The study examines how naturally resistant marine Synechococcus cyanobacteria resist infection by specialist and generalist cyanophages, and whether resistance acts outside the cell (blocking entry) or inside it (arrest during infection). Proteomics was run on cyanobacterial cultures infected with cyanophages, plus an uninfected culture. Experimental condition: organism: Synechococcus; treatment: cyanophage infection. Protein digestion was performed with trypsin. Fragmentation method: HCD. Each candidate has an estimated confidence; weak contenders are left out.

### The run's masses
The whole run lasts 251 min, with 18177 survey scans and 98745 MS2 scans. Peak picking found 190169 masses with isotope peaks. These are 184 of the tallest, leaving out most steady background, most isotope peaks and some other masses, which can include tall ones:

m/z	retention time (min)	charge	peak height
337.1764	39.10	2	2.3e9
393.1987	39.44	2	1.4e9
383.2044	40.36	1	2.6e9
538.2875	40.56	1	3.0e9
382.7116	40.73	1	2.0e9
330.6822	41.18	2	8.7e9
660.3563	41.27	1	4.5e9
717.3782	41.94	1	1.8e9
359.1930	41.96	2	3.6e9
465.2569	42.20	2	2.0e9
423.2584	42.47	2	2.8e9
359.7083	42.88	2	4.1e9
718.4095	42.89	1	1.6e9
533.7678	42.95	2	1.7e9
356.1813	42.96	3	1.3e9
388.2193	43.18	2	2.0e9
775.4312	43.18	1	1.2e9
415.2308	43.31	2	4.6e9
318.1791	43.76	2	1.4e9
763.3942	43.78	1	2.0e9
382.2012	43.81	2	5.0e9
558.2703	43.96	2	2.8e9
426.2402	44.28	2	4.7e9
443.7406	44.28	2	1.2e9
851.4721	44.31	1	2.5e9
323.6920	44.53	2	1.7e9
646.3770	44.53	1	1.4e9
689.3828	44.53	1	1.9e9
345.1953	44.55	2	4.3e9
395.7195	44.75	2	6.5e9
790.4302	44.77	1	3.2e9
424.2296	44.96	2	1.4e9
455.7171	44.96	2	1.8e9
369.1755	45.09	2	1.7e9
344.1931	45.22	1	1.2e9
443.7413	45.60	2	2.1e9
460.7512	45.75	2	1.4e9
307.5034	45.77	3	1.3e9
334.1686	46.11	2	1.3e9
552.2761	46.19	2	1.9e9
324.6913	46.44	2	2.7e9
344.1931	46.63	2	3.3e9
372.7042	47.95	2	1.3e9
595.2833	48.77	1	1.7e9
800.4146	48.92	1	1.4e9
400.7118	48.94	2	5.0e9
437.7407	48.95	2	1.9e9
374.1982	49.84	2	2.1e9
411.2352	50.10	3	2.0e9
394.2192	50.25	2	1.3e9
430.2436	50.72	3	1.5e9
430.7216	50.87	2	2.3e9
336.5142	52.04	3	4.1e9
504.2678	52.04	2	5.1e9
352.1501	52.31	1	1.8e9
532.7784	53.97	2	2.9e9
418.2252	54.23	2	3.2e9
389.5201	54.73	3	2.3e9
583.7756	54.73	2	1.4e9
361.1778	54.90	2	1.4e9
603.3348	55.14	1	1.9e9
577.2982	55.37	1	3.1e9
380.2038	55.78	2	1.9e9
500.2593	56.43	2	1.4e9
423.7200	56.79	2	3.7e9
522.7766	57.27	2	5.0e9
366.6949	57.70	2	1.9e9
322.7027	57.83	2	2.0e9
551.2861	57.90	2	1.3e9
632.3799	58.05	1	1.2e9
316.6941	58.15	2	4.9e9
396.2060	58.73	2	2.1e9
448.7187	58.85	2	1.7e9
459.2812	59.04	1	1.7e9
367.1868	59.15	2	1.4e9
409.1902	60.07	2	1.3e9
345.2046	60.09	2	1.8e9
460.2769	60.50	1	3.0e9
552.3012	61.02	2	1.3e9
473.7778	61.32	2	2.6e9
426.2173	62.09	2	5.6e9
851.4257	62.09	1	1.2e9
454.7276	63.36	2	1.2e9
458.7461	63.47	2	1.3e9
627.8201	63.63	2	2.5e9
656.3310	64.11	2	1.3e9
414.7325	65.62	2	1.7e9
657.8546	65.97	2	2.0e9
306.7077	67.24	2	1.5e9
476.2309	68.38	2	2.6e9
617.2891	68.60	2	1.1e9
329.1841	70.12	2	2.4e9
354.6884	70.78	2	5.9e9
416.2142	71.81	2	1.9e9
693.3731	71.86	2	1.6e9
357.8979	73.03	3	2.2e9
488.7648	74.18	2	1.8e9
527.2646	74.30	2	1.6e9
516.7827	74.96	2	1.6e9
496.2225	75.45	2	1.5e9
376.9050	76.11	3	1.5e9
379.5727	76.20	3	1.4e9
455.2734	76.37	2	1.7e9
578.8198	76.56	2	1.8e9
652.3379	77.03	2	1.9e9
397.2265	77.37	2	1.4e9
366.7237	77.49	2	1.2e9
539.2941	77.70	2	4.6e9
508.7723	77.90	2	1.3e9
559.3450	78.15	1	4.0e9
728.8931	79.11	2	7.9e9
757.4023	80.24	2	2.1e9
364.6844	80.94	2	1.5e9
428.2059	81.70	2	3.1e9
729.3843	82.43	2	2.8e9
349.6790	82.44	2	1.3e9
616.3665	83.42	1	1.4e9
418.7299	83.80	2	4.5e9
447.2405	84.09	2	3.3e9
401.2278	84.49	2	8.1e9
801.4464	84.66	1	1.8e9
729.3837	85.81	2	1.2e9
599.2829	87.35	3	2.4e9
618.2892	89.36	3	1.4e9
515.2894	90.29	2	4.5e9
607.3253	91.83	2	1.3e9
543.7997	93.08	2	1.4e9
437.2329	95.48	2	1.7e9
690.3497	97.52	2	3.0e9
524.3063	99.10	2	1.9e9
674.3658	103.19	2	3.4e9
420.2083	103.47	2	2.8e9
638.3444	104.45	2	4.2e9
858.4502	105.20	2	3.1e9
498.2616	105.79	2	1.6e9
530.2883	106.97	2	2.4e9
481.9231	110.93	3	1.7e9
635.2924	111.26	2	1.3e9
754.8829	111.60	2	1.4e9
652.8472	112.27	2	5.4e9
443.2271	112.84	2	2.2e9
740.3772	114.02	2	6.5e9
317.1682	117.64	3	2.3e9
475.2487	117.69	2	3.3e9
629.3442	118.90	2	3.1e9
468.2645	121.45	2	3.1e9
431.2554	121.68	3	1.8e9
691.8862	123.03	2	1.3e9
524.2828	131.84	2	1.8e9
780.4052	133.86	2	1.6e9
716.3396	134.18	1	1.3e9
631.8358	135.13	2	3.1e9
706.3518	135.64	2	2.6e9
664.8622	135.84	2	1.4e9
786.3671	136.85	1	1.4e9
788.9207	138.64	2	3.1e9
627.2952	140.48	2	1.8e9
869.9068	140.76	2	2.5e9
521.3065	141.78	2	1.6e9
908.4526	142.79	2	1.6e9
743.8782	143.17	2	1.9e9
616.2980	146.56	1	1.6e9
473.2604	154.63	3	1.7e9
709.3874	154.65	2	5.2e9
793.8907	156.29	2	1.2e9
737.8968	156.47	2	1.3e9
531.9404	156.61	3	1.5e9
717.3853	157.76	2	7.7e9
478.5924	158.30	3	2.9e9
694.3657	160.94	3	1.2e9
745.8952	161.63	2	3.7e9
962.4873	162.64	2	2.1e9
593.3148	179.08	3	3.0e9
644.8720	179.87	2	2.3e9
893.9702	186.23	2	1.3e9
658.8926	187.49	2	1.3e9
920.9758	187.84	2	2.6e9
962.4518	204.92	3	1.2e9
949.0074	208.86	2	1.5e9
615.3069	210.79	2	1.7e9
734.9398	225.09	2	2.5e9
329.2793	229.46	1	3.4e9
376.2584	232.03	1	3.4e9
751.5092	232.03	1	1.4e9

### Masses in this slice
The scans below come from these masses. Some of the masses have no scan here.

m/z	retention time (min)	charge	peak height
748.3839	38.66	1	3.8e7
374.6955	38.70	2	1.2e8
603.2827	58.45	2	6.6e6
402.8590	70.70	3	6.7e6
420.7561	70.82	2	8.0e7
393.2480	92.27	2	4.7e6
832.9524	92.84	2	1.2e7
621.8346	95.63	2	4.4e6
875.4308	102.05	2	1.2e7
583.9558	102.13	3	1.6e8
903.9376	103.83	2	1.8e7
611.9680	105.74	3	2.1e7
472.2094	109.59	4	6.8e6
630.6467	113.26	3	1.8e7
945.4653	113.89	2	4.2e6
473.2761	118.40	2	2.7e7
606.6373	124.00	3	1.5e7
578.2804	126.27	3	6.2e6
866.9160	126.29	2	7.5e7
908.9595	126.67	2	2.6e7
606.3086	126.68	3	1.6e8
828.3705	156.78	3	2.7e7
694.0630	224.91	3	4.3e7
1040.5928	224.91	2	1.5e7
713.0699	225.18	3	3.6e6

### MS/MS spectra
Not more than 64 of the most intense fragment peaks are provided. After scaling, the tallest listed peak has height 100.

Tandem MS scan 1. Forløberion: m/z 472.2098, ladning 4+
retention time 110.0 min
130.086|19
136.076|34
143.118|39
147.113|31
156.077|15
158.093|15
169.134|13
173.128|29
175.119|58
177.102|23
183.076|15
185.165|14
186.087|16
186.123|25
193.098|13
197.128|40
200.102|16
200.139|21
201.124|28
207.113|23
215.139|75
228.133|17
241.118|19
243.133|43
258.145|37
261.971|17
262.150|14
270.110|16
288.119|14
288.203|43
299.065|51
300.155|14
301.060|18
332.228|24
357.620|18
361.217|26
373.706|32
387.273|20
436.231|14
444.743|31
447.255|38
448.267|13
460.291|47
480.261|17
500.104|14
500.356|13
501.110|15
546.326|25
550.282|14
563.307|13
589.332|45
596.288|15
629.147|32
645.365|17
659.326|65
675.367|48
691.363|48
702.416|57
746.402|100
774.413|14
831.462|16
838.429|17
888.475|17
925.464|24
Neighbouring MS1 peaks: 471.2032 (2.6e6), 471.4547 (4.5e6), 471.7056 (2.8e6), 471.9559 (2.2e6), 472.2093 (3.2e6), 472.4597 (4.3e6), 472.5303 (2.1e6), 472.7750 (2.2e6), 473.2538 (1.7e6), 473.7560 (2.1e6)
What each peak is: y1 +K at 147.11, y3 +GK at 332.23, y4 +D at 447.26, y5 +V at 546.33, y6 +E at 675.37, y8 +GV at 831.46, y9 +G at 888.48, y9²⁺ at 444.74, y10²⁺ +A at 480.26, b4 at 500.10, b5 +E at 629.15, y1-NH3 at 130.09, y9-NH3²⁺ at 436.23
Rank 1: M(ox)AIDEINAAGGVEVDGKK + an iron(III) ion in place of three protons (+52.911 Da) (site open) - 90%

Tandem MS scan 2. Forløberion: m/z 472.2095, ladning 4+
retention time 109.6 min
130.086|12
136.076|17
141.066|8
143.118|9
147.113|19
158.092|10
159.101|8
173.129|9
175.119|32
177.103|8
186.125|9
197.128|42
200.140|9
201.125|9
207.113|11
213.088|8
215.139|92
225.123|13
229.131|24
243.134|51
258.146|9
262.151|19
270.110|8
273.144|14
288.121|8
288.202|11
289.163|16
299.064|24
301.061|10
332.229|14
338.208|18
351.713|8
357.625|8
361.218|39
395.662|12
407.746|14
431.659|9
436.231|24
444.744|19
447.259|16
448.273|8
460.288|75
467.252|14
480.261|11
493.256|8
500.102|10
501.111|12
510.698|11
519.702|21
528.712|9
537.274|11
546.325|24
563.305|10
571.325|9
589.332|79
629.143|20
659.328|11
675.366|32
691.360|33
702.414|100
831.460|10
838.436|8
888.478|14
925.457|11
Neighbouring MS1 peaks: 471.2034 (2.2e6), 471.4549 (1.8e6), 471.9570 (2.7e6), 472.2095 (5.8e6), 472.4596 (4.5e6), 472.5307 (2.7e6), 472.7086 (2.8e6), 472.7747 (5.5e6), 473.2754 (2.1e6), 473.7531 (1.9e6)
The same precursor as scan 1 and at about the same time. The peaks in common include scan 1's y3, y4, y5, y6, y8, y9, y9²⁺ and y10²⁺.
What each peak is: y1 +K at 147.11, y3 +GK at 332.23, y4 +D at 447.26, y5 +V at 546.33, y6 +E at 675.37, y8 +GV at 831.46, y9 +G at 888.48, y9²⁺ at 444.74, y10²⁺ +A at 480.26, b4 at 500.10, b5 +E at 629.14, y1-NH3 at 130.09, y9-NH3²⁺ at 436.23
Rank 1: M(ox)AIDEINAAGGVEVDGKK + an iron(III) ion in place of three protons (+52.911 Da) (site open) - 90%

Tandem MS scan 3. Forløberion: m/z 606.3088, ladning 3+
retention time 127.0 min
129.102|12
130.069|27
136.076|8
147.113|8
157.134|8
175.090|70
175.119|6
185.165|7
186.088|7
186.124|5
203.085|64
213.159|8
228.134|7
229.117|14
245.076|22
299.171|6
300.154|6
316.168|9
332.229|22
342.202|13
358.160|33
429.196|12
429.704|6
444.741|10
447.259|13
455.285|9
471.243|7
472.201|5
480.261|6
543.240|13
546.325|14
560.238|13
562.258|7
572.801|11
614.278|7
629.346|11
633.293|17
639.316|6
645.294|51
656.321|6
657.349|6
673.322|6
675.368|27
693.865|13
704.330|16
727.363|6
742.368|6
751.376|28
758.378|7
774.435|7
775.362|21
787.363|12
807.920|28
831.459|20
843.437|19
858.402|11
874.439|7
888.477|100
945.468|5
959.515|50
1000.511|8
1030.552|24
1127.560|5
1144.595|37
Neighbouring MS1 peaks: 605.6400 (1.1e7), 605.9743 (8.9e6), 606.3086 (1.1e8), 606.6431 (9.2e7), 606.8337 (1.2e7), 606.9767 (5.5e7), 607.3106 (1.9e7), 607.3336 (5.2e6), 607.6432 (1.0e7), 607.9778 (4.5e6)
Compared with scan 2, the neutral mass is about 68.90 Da lighter. The peaks in common include scan 2's y3, y4, y5, y6, y8, y9, y9²⁺ and y10²⁺. Moved by the same mass: that scan's b5 to 560.24.
What each peak is: y1 +K at 147.11, y3 +GK at 332.23, y4 +D at 447.26, y5 +V at 546.33, y6 +E at 675.37, y7 +V at 774.44, y8 +G at 831.46, y9 +G at 888.48, y9²⁺ at 444.74, y10 +A at 959.52, y10²⁺ at 480.26, y11 +A at 1030.55, y12 +N at 1144.60, y12²⁺ at 572.80, y13²⁺ +I at 629.35, y14²⁺ +E at 693.87, y15²⁺ +D at 751.38, y16²⁺ +I at 807.92, y17²⁺ +A at 843.44, b2 +MA at 203.09, b3 +I at 316.17, b5 +DE at 560.24, b6 +I at 673.32, b7 +N at 787.36, b8 +A at 858.40, y1-H2O at 129.10, y12-NH3 at 1127.56, y15-H2O²⁺ at 742.37, a2 at 175.09, NA internal at 186.09, GK internal at 186.12, IN internal at 228.13, ID internal at 229.12, DE internal at 245.08, INA internal at 299.17, AID internal at 300.15, IDE internal at 358.16, AIDE internal at 429.20, IDEI internal at 471.24, DEIN internal at 472.20
Rank 1: MAIDEINAAGGVEVDGKK - 99%

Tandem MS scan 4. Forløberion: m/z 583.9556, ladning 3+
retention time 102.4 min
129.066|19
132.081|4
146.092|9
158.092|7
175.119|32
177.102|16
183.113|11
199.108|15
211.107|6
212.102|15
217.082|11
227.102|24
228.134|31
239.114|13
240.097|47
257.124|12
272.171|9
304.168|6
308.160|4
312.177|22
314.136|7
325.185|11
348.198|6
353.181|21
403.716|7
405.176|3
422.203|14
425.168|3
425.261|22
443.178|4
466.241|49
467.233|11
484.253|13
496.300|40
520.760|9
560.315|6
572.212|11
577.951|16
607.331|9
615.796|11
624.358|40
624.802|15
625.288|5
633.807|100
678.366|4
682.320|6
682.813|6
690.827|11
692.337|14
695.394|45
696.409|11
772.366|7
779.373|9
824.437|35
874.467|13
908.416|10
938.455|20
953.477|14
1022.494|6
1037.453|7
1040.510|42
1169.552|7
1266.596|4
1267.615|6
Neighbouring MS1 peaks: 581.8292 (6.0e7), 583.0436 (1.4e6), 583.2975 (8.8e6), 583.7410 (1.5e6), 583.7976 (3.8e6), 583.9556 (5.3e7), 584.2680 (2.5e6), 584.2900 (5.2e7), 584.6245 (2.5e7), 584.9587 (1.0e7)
What each peak is: y1 +R at 175.12, y2 +H at 312.18, y3 +L at 425.26, y4 +A at 496.30, y5 +Q at 624.36, y6 +A at 695.39, y6²⁺ at 348.20, y7 +E at 824.44, y8 +E at 953.48, y9 +S at 1040.51, y9²⁺ at 520.76, y10 +E at 1169.55, y11 +P at 1266.60, y11²⁺ at 633.81, y12²⁺ +N at 690.83, b2 +QQ at 257.12, b4 +LN at 484.25, y1-NH3 at 158.09, y5-NH3 at 607.33, y5-NH3²⁺ at 304.17, y6-NH3 at 678.37, y7-H2O²⁺ at 403.72, y9-H2O at 1022.49, y11-H2O²⁺ at 624.80, y11-NH3²⁺ at 625.29, y12-NH3²⁺ at 682.32, b2-H2O at 239.11, b2-NH3 at 240.10, b3-NH3 at 353.18, b4-H2O at 466.24, b6-H2O at 692.34, b7-H2O at 779.37, b8-H2O at 908.42, b9-H2O at 1037.45, parent-H2O³⁺ at 577.95, PE-CO internal at 199.11, NP internal at 212.10, ES internal at 217.08, PE internal at 227.10, LN internal at 228.13, PES internal at 314.14, LNP internal at 325.19, PESE internal at 443.18
Rank 1: QQLNPESEEAQALHR - 99%

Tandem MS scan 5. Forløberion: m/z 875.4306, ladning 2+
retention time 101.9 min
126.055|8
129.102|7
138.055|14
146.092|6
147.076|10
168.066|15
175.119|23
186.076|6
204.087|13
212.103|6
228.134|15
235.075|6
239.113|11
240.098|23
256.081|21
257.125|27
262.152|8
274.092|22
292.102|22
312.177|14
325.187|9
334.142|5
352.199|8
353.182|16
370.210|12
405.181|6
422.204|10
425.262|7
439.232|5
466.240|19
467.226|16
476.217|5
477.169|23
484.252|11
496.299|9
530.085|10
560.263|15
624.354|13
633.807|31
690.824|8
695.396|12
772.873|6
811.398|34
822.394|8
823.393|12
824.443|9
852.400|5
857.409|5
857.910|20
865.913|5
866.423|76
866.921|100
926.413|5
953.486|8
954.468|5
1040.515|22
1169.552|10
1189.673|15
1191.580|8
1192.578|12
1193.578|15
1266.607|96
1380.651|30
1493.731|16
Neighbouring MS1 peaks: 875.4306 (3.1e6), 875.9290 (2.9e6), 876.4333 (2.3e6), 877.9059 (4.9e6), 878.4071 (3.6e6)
Same neutral mass as scan 4, at another charge. The peaks in common include scan 4's y6, y7, y8, y9, y10, y11, y11²⁺ and y12²⁺.
What each peak is: y1 +R at 175.12, y2 +H at 312.18, y3 +L at 425.26, y4 +A at 496.30, y5 +Q at 624.35, y6 +A at 695.40, y7 +E at 824.44, y8 +E at 953.49, y9 +S at 1040.52, y10 +E at 1169.55, y11 +P at 1266.61, y11²⁺ at 633.81, y12 +N at 1380.65, y12²⁺ at 690.82, y13 +L at 1493.73, y14²⁺ +Q at 811.40, b2 +QQ at 257.13, b3 +L at 370.21, b4 +N at 484.25, b8 at 926.41, b2-H2O at 239.11, b2-NH3 at 240.10, b3-H2O at 352.20, b3-NH3 at 353.18, b4-H2O at 466.24, b4-NH3 at 467.23, parent-H2O²⁺ at 866.42, parent-NH3²⁺ at 866.92, NP internal at 212.10, LN internal at 228.13, LNP internal at 325.19
Rank 1: QQLNPESEEAQALHR - 99%

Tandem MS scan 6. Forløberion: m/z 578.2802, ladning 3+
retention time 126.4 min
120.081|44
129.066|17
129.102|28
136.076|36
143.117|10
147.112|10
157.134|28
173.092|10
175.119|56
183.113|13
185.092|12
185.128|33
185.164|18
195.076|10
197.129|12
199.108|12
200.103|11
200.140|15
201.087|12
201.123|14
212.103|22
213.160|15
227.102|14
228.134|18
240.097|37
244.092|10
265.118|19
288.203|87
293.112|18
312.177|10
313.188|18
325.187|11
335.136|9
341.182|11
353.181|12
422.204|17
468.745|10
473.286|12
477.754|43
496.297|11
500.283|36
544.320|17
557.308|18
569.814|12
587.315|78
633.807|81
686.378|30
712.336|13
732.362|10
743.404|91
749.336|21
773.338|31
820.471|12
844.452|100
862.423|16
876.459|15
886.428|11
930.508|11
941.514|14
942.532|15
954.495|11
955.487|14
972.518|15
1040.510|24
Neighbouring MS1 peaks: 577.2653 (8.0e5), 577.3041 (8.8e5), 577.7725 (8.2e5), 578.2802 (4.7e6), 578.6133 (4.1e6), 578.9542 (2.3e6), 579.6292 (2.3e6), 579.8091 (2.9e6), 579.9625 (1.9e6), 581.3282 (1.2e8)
Relative to scan 4, this peptide measures about 17.03 Da lighter. Shared peaks include scan 4's y1, y2, y4, y9 and y11²⁺. Shifted by that mass: scan 4's b2 to 240.10.
What each peak is: y1 +R at 175.12, y2 +H at 312.18, y4 +AL at 496.30, y9 at 1040.51, y11²⁺ +PE at 633.81, b2 +(pyro)-QQ at 240.10, b3 +L at 353.18, a2 at 212.10, a3 at 325.19
Rank 1: (pyro)-QQLNPESEEAQALHR - 99%

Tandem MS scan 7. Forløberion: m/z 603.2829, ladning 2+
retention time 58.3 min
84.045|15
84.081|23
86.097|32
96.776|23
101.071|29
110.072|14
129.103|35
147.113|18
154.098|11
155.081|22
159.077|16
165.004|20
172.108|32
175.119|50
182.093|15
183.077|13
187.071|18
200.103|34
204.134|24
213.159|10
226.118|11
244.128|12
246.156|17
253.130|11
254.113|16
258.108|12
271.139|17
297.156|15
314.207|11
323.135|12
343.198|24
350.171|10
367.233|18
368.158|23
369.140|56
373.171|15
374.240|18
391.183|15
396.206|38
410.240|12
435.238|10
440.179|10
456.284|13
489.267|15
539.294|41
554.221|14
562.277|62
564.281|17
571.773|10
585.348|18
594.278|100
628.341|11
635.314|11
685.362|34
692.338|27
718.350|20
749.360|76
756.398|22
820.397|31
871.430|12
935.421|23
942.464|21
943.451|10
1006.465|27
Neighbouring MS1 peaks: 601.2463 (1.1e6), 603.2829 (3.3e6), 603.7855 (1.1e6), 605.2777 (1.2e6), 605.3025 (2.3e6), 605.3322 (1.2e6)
What each peak is: y1 +R at 175.12, y3 +LM(ox) at 435.24, y4 +E at 564.28, y5 +A at 635.31, y6 +G at 692.34, y7 +G at 749.36, y8 +A at 820.40, y9 +D at 935.42, y10 +A at 1006.47, b2 +QA at 200.10, b3 +A at 271.14, y6-CH4SO at 628.34, y7-CH4SO at 685.36, y8-CH4SO at 756.40, y9-CH4SO at 871.43, y10-CH4SO at 942.46, b2-H2O at 182.09, b2-NH3 at 183.08, b3-H2O at 253.13, b3-NH3 at 254.11, b4-H2O at 368.16, b4-NH3 at 369.14, b5-NH3 at 440.18, b7-NH3 at 554.22, a1 at 101.07, a2 at 172.11, parent-H2O²⁺ at 594.28, AD-CO internal at 159.08, AD internal at 187.07, AAD internal at 258.11, imm E-H2O at 84.05, imm L/I at 86.10
Rank 1: QAADAGGAELM(ox)R - 99%

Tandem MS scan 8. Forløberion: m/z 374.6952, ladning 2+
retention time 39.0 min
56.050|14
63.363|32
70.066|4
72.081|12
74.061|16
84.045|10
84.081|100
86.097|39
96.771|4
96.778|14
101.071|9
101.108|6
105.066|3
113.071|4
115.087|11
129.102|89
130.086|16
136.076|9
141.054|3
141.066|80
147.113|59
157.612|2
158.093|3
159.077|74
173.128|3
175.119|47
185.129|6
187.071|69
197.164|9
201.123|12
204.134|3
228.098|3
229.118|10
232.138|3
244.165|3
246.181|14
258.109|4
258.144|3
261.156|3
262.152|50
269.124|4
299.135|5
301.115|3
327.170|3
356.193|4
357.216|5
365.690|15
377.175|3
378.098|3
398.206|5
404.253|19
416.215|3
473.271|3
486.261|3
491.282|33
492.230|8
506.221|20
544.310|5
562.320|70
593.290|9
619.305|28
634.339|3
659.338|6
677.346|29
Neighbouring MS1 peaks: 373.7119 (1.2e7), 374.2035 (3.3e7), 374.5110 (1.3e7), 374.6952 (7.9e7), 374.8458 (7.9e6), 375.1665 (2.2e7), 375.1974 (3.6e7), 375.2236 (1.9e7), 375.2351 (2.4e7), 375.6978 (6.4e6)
What each peak is: y1 +K at 147.11, y2 +V at 246.18, y4 +GT at 404.25, y5 +S at 491.28, y6 +A at 562.32, y7 +D at 677.35, b2 +AD at 187.07, b3 +A at 258.11, y1-H2O at 129.10, y1-NH3 at 130.09, y5-H2O at 473.27, y6-H2O at 544.31, y7-H2O at 659.34, a2 at 159.08, parent-H2O²⁺ at 365.69, GTV internal at 258.14, imm V at 72.08, imm T at 74.06, imm K-NH3 at 84.08, imm K at 101.11
Rank 1: ADASGTVK - 99%

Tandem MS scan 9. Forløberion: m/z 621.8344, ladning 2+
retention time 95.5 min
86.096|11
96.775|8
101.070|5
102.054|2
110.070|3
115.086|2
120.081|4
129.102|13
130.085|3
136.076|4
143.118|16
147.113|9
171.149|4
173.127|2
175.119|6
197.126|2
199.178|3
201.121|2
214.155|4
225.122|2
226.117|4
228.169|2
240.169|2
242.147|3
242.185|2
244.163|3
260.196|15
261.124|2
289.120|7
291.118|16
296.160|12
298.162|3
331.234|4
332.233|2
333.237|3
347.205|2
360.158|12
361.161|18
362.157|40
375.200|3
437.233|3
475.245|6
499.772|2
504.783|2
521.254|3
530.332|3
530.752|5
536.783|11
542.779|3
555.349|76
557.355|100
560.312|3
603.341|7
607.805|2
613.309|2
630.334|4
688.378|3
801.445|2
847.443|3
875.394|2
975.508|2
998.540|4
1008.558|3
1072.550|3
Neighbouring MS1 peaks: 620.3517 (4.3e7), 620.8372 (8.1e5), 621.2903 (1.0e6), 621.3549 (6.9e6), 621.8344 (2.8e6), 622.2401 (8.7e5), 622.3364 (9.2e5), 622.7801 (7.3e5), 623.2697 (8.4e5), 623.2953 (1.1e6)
What each peak is: y1 +R at 175.12, y4 +QAM(ox) at 521.25, y7 +NLV at 847.44, y8 +Q at 975.51, y9 +P at 1072.55, y9²⁺ at 536.78, y9-CH4SO at 1008.56, y9-CH4SO²⁺ at 504.78, a1 at 143.12, a2 at 240.17, imm L/I at 86.10, imm Q at 101.07
Rank 1: (cam)-LPQNLVQAM(ox)R - 40%; or other - 60%

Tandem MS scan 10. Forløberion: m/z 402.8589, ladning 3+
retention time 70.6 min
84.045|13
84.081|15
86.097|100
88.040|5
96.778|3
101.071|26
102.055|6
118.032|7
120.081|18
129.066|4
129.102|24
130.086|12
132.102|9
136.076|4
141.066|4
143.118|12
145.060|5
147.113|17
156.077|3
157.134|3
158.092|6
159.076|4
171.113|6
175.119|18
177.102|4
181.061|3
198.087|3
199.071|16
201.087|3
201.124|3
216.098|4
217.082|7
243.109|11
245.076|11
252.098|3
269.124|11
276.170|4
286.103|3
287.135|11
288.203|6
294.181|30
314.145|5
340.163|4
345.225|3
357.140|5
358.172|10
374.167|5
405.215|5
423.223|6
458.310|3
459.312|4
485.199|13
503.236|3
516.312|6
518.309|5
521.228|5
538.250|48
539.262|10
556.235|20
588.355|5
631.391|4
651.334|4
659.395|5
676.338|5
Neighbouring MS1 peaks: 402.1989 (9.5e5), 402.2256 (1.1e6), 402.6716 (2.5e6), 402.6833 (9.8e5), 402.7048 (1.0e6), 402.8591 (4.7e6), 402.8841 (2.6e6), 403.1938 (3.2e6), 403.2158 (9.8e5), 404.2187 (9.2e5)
What each peak is: nothing assigned
Rank 1: unidentified

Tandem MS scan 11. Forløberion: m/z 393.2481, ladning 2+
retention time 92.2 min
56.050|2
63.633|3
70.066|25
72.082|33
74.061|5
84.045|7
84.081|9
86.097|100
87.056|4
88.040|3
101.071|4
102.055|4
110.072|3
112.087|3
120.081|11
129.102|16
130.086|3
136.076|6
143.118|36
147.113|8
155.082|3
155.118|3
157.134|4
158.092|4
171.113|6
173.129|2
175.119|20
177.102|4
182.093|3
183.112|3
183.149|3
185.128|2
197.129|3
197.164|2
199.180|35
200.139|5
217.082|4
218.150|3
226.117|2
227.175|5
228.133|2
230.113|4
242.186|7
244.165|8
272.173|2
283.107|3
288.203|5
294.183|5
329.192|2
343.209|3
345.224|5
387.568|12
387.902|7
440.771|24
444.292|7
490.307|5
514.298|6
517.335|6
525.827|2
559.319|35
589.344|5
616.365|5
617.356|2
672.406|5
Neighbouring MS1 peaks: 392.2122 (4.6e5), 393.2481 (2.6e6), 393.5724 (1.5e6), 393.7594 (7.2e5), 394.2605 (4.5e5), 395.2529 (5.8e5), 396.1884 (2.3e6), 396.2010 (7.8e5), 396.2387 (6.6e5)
What each peak is: y1 +R at 175.12, y2 +L at 288.20, y5 +VGD at 559.32, y6 +L at 672.41, b2 +LL at 227.18, y1-NH3 at 158.09, a2 at 199.18, imm V at 72.08, imm L/I at 86.10, imm D at 88.04, imm R-NH3 at 112.09
Rank 1: LLVGDLR - 40%; or LIDVVAR - 20%; or other - 40%
More than one peptide fits the precursor and some of the fragments.

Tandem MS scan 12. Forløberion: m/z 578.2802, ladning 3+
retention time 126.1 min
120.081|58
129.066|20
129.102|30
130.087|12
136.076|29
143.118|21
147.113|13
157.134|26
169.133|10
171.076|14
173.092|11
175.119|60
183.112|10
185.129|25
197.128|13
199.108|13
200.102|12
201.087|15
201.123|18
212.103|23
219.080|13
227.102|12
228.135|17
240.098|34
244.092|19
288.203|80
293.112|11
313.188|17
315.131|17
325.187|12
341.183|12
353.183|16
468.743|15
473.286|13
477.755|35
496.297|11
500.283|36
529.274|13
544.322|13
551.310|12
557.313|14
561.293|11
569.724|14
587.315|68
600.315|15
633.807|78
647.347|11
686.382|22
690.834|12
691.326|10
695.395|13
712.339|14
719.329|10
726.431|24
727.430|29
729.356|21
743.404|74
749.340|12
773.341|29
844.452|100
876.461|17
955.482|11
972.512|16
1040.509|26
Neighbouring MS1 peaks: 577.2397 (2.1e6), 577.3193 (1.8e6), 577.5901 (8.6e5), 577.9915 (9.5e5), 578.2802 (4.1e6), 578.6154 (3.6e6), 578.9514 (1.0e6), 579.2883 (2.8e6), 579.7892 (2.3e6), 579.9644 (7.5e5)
The same precursor as scan 6 and at about the same time. Shared peaks include scan 6's b2, b3, y1, y4, y9 and y11²⁺.
What each peak is: y1 +R at 175.12, y4 +ALH at 496.30, y6 +AQ at 695.40, y9 +SEE at 1040.51, y11²⁺ +PE at 633.81, y12²⁺ +N at 690.83, b2 +(pyro)-QQ at 240.10, b3 +L at 353.18, a2 at 212.10, a3 at 325.19
Rank 1: (pyro)-QQLNPESEEAQALHR - 98%

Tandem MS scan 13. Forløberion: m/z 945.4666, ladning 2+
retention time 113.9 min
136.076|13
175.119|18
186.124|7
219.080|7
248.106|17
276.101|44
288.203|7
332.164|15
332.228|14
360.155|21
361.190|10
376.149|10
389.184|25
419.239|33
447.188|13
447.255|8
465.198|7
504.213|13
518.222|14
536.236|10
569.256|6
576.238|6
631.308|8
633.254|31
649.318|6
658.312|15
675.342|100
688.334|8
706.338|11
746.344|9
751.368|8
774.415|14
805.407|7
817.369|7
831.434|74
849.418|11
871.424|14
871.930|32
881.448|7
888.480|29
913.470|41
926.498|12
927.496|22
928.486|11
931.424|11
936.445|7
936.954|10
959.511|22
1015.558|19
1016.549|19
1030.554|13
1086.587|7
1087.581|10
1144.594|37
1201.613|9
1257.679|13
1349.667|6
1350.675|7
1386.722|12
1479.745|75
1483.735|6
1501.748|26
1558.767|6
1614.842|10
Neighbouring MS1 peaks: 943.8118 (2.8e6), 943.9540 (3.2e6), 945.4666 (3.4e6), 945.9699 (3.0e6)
Compared with scan 1, this peptide measures about 4.11 Da heavier. Recurring here: scan 1's y3, y4 and y9. Moved by the same mass: scan 1's b4 to 504.21, b5 to 633.25.
What each peak is: y3 +GKK at 332.23, y4 +D at 447.26, y9 at 888.48, y10 +A at 959.51, y11 +A at 1030.55, y12 +N at 1144.59, y13 +I at 1257.68, y14 +E at 1386.72, y15 +D at 1501.75, y15²⁺ at 751.37, y16 +I at 1614.84, b2 +(cam)-M(ox)A at 276.10, b3 +I at 389.18, b4 +D at 504.21, b5 +E at 633.25, b6 +I at 746.34, b8 +NA at 931.42, y15-H2O at 1483.74, b5-CH4SO at 569.26, a2 at 248.11, a3 at 361.19, parent-CH4SO²⁺ at 913.47, parent-NH3²⁺ at 936.95
Rank 1: (cam)-M(ox)AIDEINAAGGVEVDGKK - 70%; or other - 30%

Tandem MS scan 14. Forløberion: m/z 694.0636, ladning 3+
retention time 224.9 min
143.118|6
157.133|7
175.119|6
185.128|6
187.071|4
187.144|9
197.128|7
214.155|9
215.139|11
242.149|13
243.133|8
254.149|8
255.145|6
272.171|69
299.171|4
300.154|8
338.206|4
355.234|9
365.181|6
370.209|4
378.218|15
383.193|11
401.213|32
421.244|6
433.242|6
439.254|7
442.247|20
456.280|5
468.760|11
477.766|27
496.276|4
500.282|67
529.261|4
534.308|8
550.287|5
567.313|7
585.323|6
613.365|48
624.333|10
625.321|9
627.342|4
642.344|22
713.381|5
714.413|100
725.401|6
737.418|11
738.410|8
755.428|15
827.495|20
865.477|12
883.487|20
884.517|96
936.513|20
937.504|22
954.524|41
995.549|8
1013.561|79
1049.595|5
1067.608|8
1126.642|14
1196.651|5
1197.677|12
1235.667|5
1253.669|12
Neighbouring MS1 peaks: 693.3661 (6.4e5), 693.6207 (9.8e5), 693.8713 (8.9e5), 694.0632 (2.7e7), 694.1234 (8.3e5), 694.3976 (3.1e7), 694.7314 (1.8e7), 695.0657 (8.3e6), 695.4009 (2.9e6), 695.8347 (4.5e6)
What each peak is: y1 +R at 175.12, y2 +P at 272.17, y3 +E at 401.21, y4 +V at 500.28, y5 +L at 613.37, y6 +T at 714.41, y7 +I at 827.50, y8 +G at 884.52, y9 +E at 1013.56, y10 +I at 1126.64, y11 +A at 1197.68, b2 +QL at 242.15, b3 +L at 355.23, b4 +T at 456.28, b5 +E at 585.32, b6 +G at 642.34, b7 +L at 755.43, b8 +Q at 883.49, b9 +A at 954.52, b10 +I at 1067.61, b11 +E at 1196.65, b12 +G at 1253.67, y2-NH3 at 255.15, y9-H2O at 995.55, b3-NH3 at 338.21, b4-NH3 at 439.25, b5-H2O at 567.31, b6-H2O at 624.33, b6-NH3 at 625.32, b7-H2O at 737.42, b8-H2O at 865.48, b9-H2O at 936.51, b9-NH3 at 937.50, b10-H2O at 1049.60, b12-H2O at 1235.67, a2 at 214.16, AI-CO internal at 157.13, AI internal at 185.13, EG internal at 187.07, LT-CO internal at 187.14, LT-H2O internal at 197.13, LT internal at 215.14, IE internal at 243.13, GLQ internal at 299.17, EGL internal at 300.15, GLQA internal at 370.21
Rank 1: QLLTEGLQAIEGITLVEPR - 99%

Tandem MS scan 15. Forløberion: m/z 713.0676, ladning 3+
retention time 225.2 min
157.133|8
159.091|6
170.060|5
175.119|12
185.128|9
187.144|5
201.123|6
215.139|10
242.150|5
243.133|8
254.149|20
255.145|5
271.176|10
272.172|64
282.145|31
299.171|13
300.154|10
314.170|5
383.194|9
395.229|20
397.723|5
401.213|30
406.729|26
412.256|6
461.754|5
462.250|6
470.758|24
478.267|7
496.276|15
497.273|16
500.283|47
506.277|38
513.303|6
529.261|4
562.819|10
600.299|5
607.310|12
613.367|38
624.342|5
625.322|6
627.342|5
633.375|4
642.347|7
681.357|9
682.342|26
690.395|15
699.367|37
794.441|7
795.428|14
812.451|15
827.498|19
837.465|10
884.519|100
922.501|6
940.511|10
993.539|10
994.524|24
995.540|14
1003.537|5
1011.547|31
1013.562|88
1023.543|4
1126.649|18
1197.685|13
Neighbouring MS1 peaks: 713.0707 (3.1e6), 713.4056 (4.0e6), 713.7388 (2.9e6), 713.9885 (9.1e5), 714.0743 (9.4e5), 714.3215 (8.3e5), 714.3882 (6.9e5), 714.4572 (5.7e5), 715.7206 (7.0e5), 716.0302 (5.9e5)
What each peak is: nothing assigned
Rank 1: no reliable match

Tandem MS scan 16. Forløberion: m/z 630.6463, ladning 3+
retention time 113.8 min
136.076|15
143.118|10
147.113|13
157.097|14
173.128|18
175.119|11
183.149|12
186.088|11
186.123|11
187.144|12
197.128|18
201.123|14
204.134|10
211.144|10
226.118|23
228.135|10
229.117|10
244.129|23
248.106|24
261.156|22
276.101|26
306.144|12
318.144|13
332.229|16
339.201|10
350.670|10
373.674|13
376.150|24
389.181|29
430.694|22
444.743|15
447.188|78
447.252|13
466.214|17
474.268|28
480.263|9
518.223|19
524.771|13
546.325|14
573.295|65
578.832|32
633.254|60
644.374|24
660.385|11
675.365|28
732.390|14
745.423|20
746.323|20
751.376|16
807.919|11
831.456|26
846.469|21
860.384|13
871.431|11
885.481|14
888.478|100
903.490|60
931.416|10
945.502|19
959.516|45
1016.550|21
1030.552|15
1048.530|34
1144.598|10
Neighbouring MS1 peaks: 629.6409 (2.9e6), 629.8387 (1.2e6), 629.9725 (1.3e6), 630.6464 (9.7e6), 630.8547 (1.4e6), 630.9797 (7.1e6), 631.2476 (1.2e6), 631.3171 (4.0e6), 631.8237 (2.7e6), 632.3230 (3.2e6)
Compared with scan 1, the neutral mass is about 4.11 Da heavier. Shared peaks include scan 1's y3, y4, y5, y6, y8, y9, y9²⁺ and y10²⁺. Shifted by that mass: scan 1's b5 to 633.25.
What each peak is: y1 +K at 147.11, y3 +GK at 332.23, y4 +D at 447.25, y5 +V at 546.33, y6 +E at 675.37, y8 +GV at 831.46, y9 +G at 888.48, y9²⁺ at 444.74, y10 +A at 959.52, y10²⁺ at 480.26, y11 +A at 1030.55, y12 +N at 1144.60, y15²⁺ +DEI at 751.38, y16²⁺ +I at 807.92, b2 +(cam)-M(ox)A at 276.10, b3 +I at 389.18, b5 +DE at 633.25, b7 +IN at 860.38, b8 +A at 931.42, a2 at 248.11, AGG internal at 186.09
Rank 1: (cam)-M(ox)AIDEINAAGGVEVDGKK - 70%; or other - 30%

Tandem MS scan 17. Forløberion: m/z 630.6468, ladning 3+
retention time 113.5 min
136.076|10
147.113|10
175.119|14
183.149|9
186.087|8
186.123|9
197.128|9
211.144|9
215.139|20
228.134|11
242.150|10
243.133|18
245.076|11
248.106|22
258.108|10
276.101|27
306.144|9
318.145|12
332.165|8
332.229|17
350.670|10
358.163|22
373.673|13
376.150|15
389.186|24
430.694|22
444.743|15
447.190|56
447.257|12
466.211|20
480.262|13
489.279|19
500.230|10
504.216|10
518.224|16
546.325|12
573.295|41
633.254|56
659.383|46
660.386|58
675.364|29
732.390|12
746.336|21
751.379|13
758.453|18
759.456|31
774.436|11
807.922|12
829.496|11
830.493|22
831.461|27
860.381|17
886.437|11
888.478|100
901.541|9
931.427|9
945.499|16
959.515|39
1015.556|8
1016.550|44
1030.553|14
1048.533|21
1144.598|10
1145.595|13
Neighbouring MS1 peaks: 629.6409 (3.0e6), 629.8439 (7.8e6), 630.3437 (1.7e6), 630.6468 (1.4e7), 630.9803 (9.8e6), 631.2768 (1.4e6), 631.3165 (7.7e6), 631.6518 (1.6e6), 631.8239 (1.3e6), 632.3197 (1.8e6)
Against scan 1, this peptide measures about 4.11 Da heavier. Recurring here: scan 1's y3, y4, y5, y6, y8, y9, y9²⁺ and y10²⁺. Moved by the same mass: that scan's b4 to 504.22, b5 to 633.25.
What each peak is: y1 +K at 147.11, y3 +GK at 332.23, y4 +D at 447.26, y5 +V at 546.33, y6 +E at 675.36, y7 +V at 774.44, y8 +G at 831.46, y9 +G at 888.48, y9²⁺ at 444.74, y10 +A at 959.52, y10²⁺ at 480.26, y11 +A at 1030.55, y12 +N at 1144.60, y15²⁺ +DEI at 751.38, y16²⁺ +I at 807.92, b2 +(cam)-M(ox)A at 276.10, b3 +I at 389.19, b4 +D at 504.22, b5 +E at 633.25, b6 +I at 746.34, b7 +N at 860.38, b8 +A at 931.43, a2 at 248.11, NA internal at 186.09, GK internal at 186.12, EI-CO internal at 215.14, IN internal at 228.13, EI internal at 243.13, DE internal at 245.08, IDE internal at 358.16, y12 13C at 1145.60
Rank 1: (cam)-M(ox)AIDEINAAGGVEVDGKK - 75%; or other - 25%

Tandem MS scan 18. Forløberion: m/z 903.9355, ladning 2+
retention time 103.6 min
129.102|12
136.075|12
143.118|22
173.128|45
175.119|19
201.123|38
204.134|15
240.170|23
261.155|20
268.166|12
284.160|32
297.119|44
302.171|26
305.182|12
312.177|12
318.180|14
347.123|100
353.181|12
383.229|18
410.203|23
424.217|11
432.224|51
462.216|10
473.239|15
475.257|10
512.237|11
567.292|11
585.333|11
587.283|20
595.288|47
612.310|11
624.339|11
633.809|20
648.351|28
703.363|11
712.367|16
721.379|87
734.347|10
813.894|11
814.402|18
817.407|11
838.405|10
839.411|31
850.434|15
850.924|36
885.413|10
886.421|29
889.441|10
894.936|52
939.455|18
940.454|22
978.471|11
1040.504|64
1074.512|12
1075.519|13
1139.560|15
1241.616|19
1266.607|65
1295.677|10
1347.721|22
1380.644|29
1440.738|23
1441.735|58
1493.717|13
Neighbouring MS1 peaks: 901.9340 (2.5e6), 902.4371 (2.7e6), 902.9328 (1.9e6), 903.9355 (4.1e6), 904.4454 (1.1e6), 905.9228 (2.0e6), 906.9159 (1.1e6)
What each peak is: nothing assigned
Rank 1: no peptide assigned

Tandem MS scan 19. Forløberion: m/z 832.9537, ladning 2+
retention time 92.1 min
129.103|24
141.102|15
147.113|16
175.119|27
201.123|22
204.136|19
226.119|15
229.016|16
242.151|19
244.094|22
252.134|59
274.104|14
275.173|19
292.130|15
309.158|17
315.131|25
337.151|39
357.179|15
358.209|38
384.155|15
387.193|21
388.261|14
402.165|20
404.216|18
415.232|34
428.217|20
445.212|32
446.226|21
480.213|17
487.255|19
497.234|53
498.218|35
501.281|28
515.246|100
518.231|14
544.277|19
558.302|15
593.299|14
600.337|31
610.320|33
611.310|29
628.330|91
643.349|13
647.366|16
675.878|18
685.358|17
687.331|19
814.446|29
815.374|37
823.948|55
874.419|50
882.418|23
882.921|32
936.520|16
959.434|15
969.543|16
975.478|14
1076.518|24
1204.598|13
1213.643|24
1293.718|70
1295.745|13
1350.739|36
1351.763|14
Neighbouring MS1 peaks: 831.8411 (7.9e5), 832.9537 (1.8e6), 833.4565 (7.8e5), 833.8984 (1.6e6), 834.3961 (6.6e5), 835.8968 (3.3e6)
What each peak is: nothing assigned
Rank 1: unassigned

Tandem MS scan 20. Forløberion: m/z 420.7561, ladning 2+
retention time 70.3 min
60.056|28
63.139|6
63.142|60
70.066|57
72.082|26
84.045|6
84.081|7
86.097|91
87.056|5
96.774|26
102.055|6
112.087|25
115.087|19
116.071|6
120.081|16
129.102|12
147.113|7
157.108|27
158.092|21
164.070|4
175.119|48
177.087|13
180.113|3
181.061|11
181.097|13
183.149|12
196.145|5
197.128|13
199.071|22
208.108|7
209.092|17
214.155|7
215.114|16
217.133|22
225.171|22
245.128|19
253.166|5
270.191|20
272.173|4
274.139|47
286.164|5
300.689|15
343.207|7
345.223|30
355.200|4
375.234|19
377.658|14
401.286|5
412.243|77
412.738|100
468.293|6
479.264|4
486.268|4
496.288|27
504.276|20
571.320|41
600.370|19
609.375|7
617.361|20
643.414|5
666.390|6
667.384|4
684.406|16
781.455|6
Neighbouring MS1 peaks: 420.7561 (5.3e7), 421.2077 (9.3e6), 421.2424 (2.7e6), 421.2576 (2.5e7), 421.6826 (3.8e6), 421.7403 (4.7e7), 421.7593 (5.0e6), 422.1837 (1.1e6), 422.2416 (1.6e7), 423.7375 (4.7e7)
What each peak is: y1 +R at 175.12, y3 +LG at 345.22, y5 +PE at 571.32, y5²⁺ at 286.16, y6 +L at 684.41, b2 +RL at 270.19, b4 +PE at 496.29, b5 +L at 609.38, b6 +G at 666.39, y1-H2O at 157.11, y1-NH3 at 158.09, y2-NH3 at 215.11, y6-NH3 at 667.38, b2-NH3 at 253.17, b4-NH3 at 479.26, a4 at 468.29, parent-NH3²⁺ at 412.24, imm P at 70.07, imm E-H2O at 84.05, imm L/I at 86.10, imm E at 102.06, imm R-NH3 at 112.09
Rank 1: RLPELGR - 98%

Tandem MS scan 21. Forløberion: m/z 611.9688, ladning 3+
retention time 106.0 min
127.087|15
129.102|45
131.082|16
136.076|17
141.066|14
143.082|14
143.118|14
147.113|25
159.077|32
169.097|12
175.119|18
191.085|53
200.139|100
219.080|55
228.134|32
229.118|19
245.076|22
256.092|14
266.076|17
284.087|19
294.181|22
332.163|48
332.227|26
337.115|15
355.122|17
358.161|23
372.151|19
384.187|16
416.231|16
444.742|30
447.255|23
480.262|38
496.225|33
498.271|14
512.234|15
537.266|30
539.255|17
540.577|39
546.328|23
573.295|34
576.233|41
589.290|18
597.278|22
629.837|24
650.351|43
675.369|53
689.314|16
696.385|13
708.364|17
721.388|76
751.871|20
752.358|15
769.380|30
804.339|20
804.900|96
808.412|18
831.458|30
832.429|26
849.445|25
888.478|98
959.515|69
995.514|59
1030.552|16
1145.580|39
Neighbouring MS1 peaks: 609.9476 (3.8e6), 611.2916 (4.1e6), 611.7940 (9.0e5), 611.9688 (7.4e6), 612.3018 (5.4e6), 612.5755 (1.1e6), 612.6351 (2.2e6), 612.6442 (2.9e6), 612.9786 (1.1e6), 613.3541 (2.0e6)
Relative to scan 3, this peptide measures about 16.98 Da heavier. Recurring here: that scan's y5, y6, y8, y9, y9²⁺, y10, y10²⁺ and y11. Shifted by that mass: scan 3's b7 to 804.34.
What each peak is: y1 +K at 147.11, y3 +GK at 332.23, y4 +D at 447.26, y5 +V at 546.33, y6 +E at 675.37, y8 +GV at 831.46, y8²⁺ at 416.23, y9 +G at 888.48, y9²⁺ at 444.74, y10 +A at 959.52, y10²⁺ at 480.26, y11 +A at 1030.55, y12 +N(deam) at 1145.58, y12²⁺ at 573.30, y13²⁺ +I at 629.84, y15²⁺ +DE at 751.87, y16²⁺ +I at 808.41, b2 +M(ox)A at 219.08, b3 +I at 332.16, b5 +DE at 576.23, b6 +I at 689.31, b7 +N(deam) at 804.34, y1-H2O at 129.10, b5-CH4SO at 512.23, a2 at 191.09, AA internal at 143.08, ID internal at 229.12, DE internal at 245.08, IDE internal at 358.16
Rank 1: M(ox)AIDEIN(deam)AAGGVEVDGKK - 99%

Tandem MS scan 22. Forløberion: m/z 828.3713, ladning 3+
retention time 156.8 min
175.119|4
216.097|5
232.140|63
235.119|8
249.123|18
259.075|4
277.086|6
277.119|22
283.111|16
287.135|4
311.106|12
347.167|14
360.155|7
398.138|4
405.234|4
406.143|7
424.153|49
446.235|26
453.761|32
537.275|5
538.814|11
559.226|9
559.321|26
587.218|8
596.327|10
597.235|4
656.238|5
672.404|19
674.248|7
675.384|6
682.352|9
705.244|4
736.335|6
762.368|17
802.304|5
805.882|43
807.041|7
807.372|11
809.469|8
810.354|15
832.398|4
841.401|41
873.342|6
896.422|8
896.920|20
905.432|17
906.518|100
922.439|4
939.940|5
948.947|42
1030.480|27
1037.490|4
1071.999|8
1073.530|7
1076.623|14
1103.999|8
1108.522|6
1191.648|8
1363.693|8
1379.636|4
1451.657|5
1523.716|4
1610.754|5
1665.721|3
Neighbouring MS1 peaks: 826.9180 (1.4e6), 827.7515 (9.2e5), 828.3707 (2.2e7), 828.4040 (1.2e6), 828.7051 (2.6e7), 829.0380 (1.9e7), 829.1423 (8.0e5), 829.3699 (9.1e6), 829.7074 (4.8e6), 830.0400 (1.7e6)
What each peak is: y1 +R at 175.12, y2 +G at 232.14, y3 +D at 347.17, y4 +V at 446.24, y5 +I at 559.32, y6 +L at 672.40, y7 +H at 809.47, y7²⁺ at 405.23, y8 +P at 906.52, y8²⁺ at 453.76, y10 +GL at 1076.62, y10²⁺ at 538.81, y11 +D at 1191.65, y11²⁺ at 596.33, y13 +GD at 1363.69, y13²⁺ at 682.35, y14 +C(cam) at 1523.72, y14²⁺ at 762.37, y15 +S at 1610.75, y15²⁺ at 805.88, y16²⁺ +A at 841.40, y17²⁺ +Q at 905.43, y18²⁺ +S at 948.95, y19²⁺ +Y at 1030.48, y20²⁺ +M(ox) at 1104.00, y20³⁺ at 736.34, b2 +FE at 277.12, b3 +M(ox) at 424.15, b4 +Y at 587.22, b5 +S at 674.25, b6 +Q at 802.30, b7 +A at 873.34, y16-H2O²⁺ at 832.40, y17-H2O²⁺ at 896.42, y17-NH3²⁺ at 896.92, y18-H2O²⁺ at 939.94, y20-CH4SO²⁺ at 1072.00, b3-CH4SO at 360.16, b3-H2O at 406.14, b5-H2O at 656.24, a2 at 249.12, a4 at 559.23, parent-CH4SO³⁺ at 807.04, SQ internal at 216.10, PH internal at 235.12, EM(ox)-H2O internal at 259.08, EM(ox) internal at 277.09, M(ox)Y-CO internal at 283.11, SQA internal at 287.14, M(ox)Y internal at 311.11, M(ox)YS internal at 398.14, PHLIVD internal at 675.38, parent-CH4SO³⁺ 13C at 807.37
Rank 1: FEM(ox)YSQASC(cam)GDDGLPHLIVDGR - 99%

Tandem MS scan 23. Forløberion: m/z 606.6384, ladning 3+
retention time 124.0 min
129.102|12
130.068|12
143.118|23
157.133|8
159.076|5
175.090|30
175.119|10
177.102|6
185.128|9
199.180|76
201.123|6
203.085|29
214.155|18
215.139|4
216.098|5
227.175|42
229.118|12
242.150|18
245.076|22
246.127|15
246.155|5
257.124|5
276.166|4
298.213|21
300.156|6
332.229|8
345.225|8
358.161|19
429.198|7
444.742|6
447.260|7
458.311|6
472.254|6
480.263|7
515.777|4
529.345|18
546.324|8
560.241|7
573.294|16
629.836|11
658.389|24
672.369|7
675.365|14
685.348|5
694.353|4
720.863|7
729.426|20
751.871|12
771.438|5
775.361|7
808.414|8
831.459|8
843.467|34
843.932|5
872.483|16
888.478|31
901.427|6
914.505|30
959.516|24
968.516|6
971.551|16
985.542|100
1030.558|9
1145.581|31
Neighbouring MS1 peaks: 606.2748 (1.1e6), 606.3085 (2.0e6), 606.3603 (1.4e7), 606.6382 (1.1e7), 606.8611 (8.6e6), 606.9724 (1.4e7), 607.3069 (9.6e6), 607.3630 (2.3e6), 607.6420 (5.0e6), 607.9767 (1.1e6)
Compared with scan 3, the neutral mass is about 0.99 Da heavier. The peaks in common include scan 3's y5, y6, y8, y9, y9²⁺, y10, y10²⁺ and y11. Shifted by that mass, divided by the ion's charge: scan 3's y12 to 1145.58, y12²⁺ to 573.29, y13²⁺ to 629.84, y14²⁺ to 694.35, y15²⁺ to 751.87.
What each peak is: y3 +GKK at 332.23, y4 +D at 447.26, y5 +V at 546.32, y6 +E at 675.37, y8 +GV at 831.46, y9 +G at 888.48, y9²⁺ at 444.74, y10 +A at 959.52, y10²⁺ at 480.26, y11 +A at 1030.56, y11²⁺ at 515.78, y12 +N(deam) at 1145.58, y12²⁺ at 573.29, y13²⁺ +I at 629.84, y14²⁺ +E at 694.35, y15²⁺ +D at 751.87, y16²⁺ +I at 808.41, y17²⁺ +A at 843.93, b2 +MA at 203.09, b5 +IDE at 560.24, y1-H2O at 129.10, y14-H2O²⁺ at 685.35, a2 at 175.09, AAGG internal at 257.12, AID internal at 300.16, IDE internal at 358.16, AIDE internal at 429.20
Rank 1: MAIDEIN(deam)AAGGVEVDGKK - 99%

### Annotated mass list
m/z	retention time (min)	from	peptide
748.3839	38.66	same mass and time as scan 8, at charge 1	ADASGTVK
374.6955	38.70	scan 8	ADASGTVK
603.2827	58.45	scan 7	QAADAGGAELM(ox)R
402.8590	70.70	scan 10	unknown
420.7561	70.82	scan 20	RLPELGR
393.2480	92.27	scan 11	LLVGDLR (only a guess)
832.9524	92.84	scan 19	unknown
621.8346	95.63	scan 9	(cam)-LPQNLVQAM(ox)R (only a guess)
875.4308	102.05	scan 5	QQLNPESEEAQALHR
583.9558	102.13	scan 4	QQLNPESEEAQALHR
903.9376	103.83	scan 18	unknown
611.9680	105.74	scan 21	M(ox)AIDEIN(deam)AAGGVEVDGKK
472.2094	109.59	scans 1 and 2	M(ox)AIDEINAAGGVEVDGKK, carrying an iron(III) ion in place of three protons (+52.911 Da) at an undetermined site
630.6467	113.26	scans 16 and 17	(cam)-M(ox)AIDEINAAGGVEVDGKK (uncertain)
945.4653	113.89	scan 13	(cam)-M(ox)AIDEINAAGGVEVDGKK (uncertain)
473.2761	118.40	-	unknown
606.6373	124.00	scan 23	MAIDEIN(deam)AAGGVEVDGKK
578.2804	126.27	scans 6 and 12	(pyro)-QQLNPESEEAQALHR
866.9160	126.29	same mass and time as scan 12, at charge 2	(pyro)-QQLNPESEEAQALHR
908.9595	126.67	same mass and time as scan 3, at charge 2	MAIDEINAAGGVEVDGKK
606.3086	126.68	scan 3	MAIDEINAAGGVEVDGKK
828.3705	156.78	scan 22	FEM(ox)YSQASC(cam)GDDGLPHLIVDGR
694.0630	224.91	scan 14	QLLTEGLQAIEGITLVEPR
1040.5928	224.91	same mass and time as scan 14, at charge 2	QLLTEGLQAIEGITLVEPR
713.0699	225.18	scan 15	unknown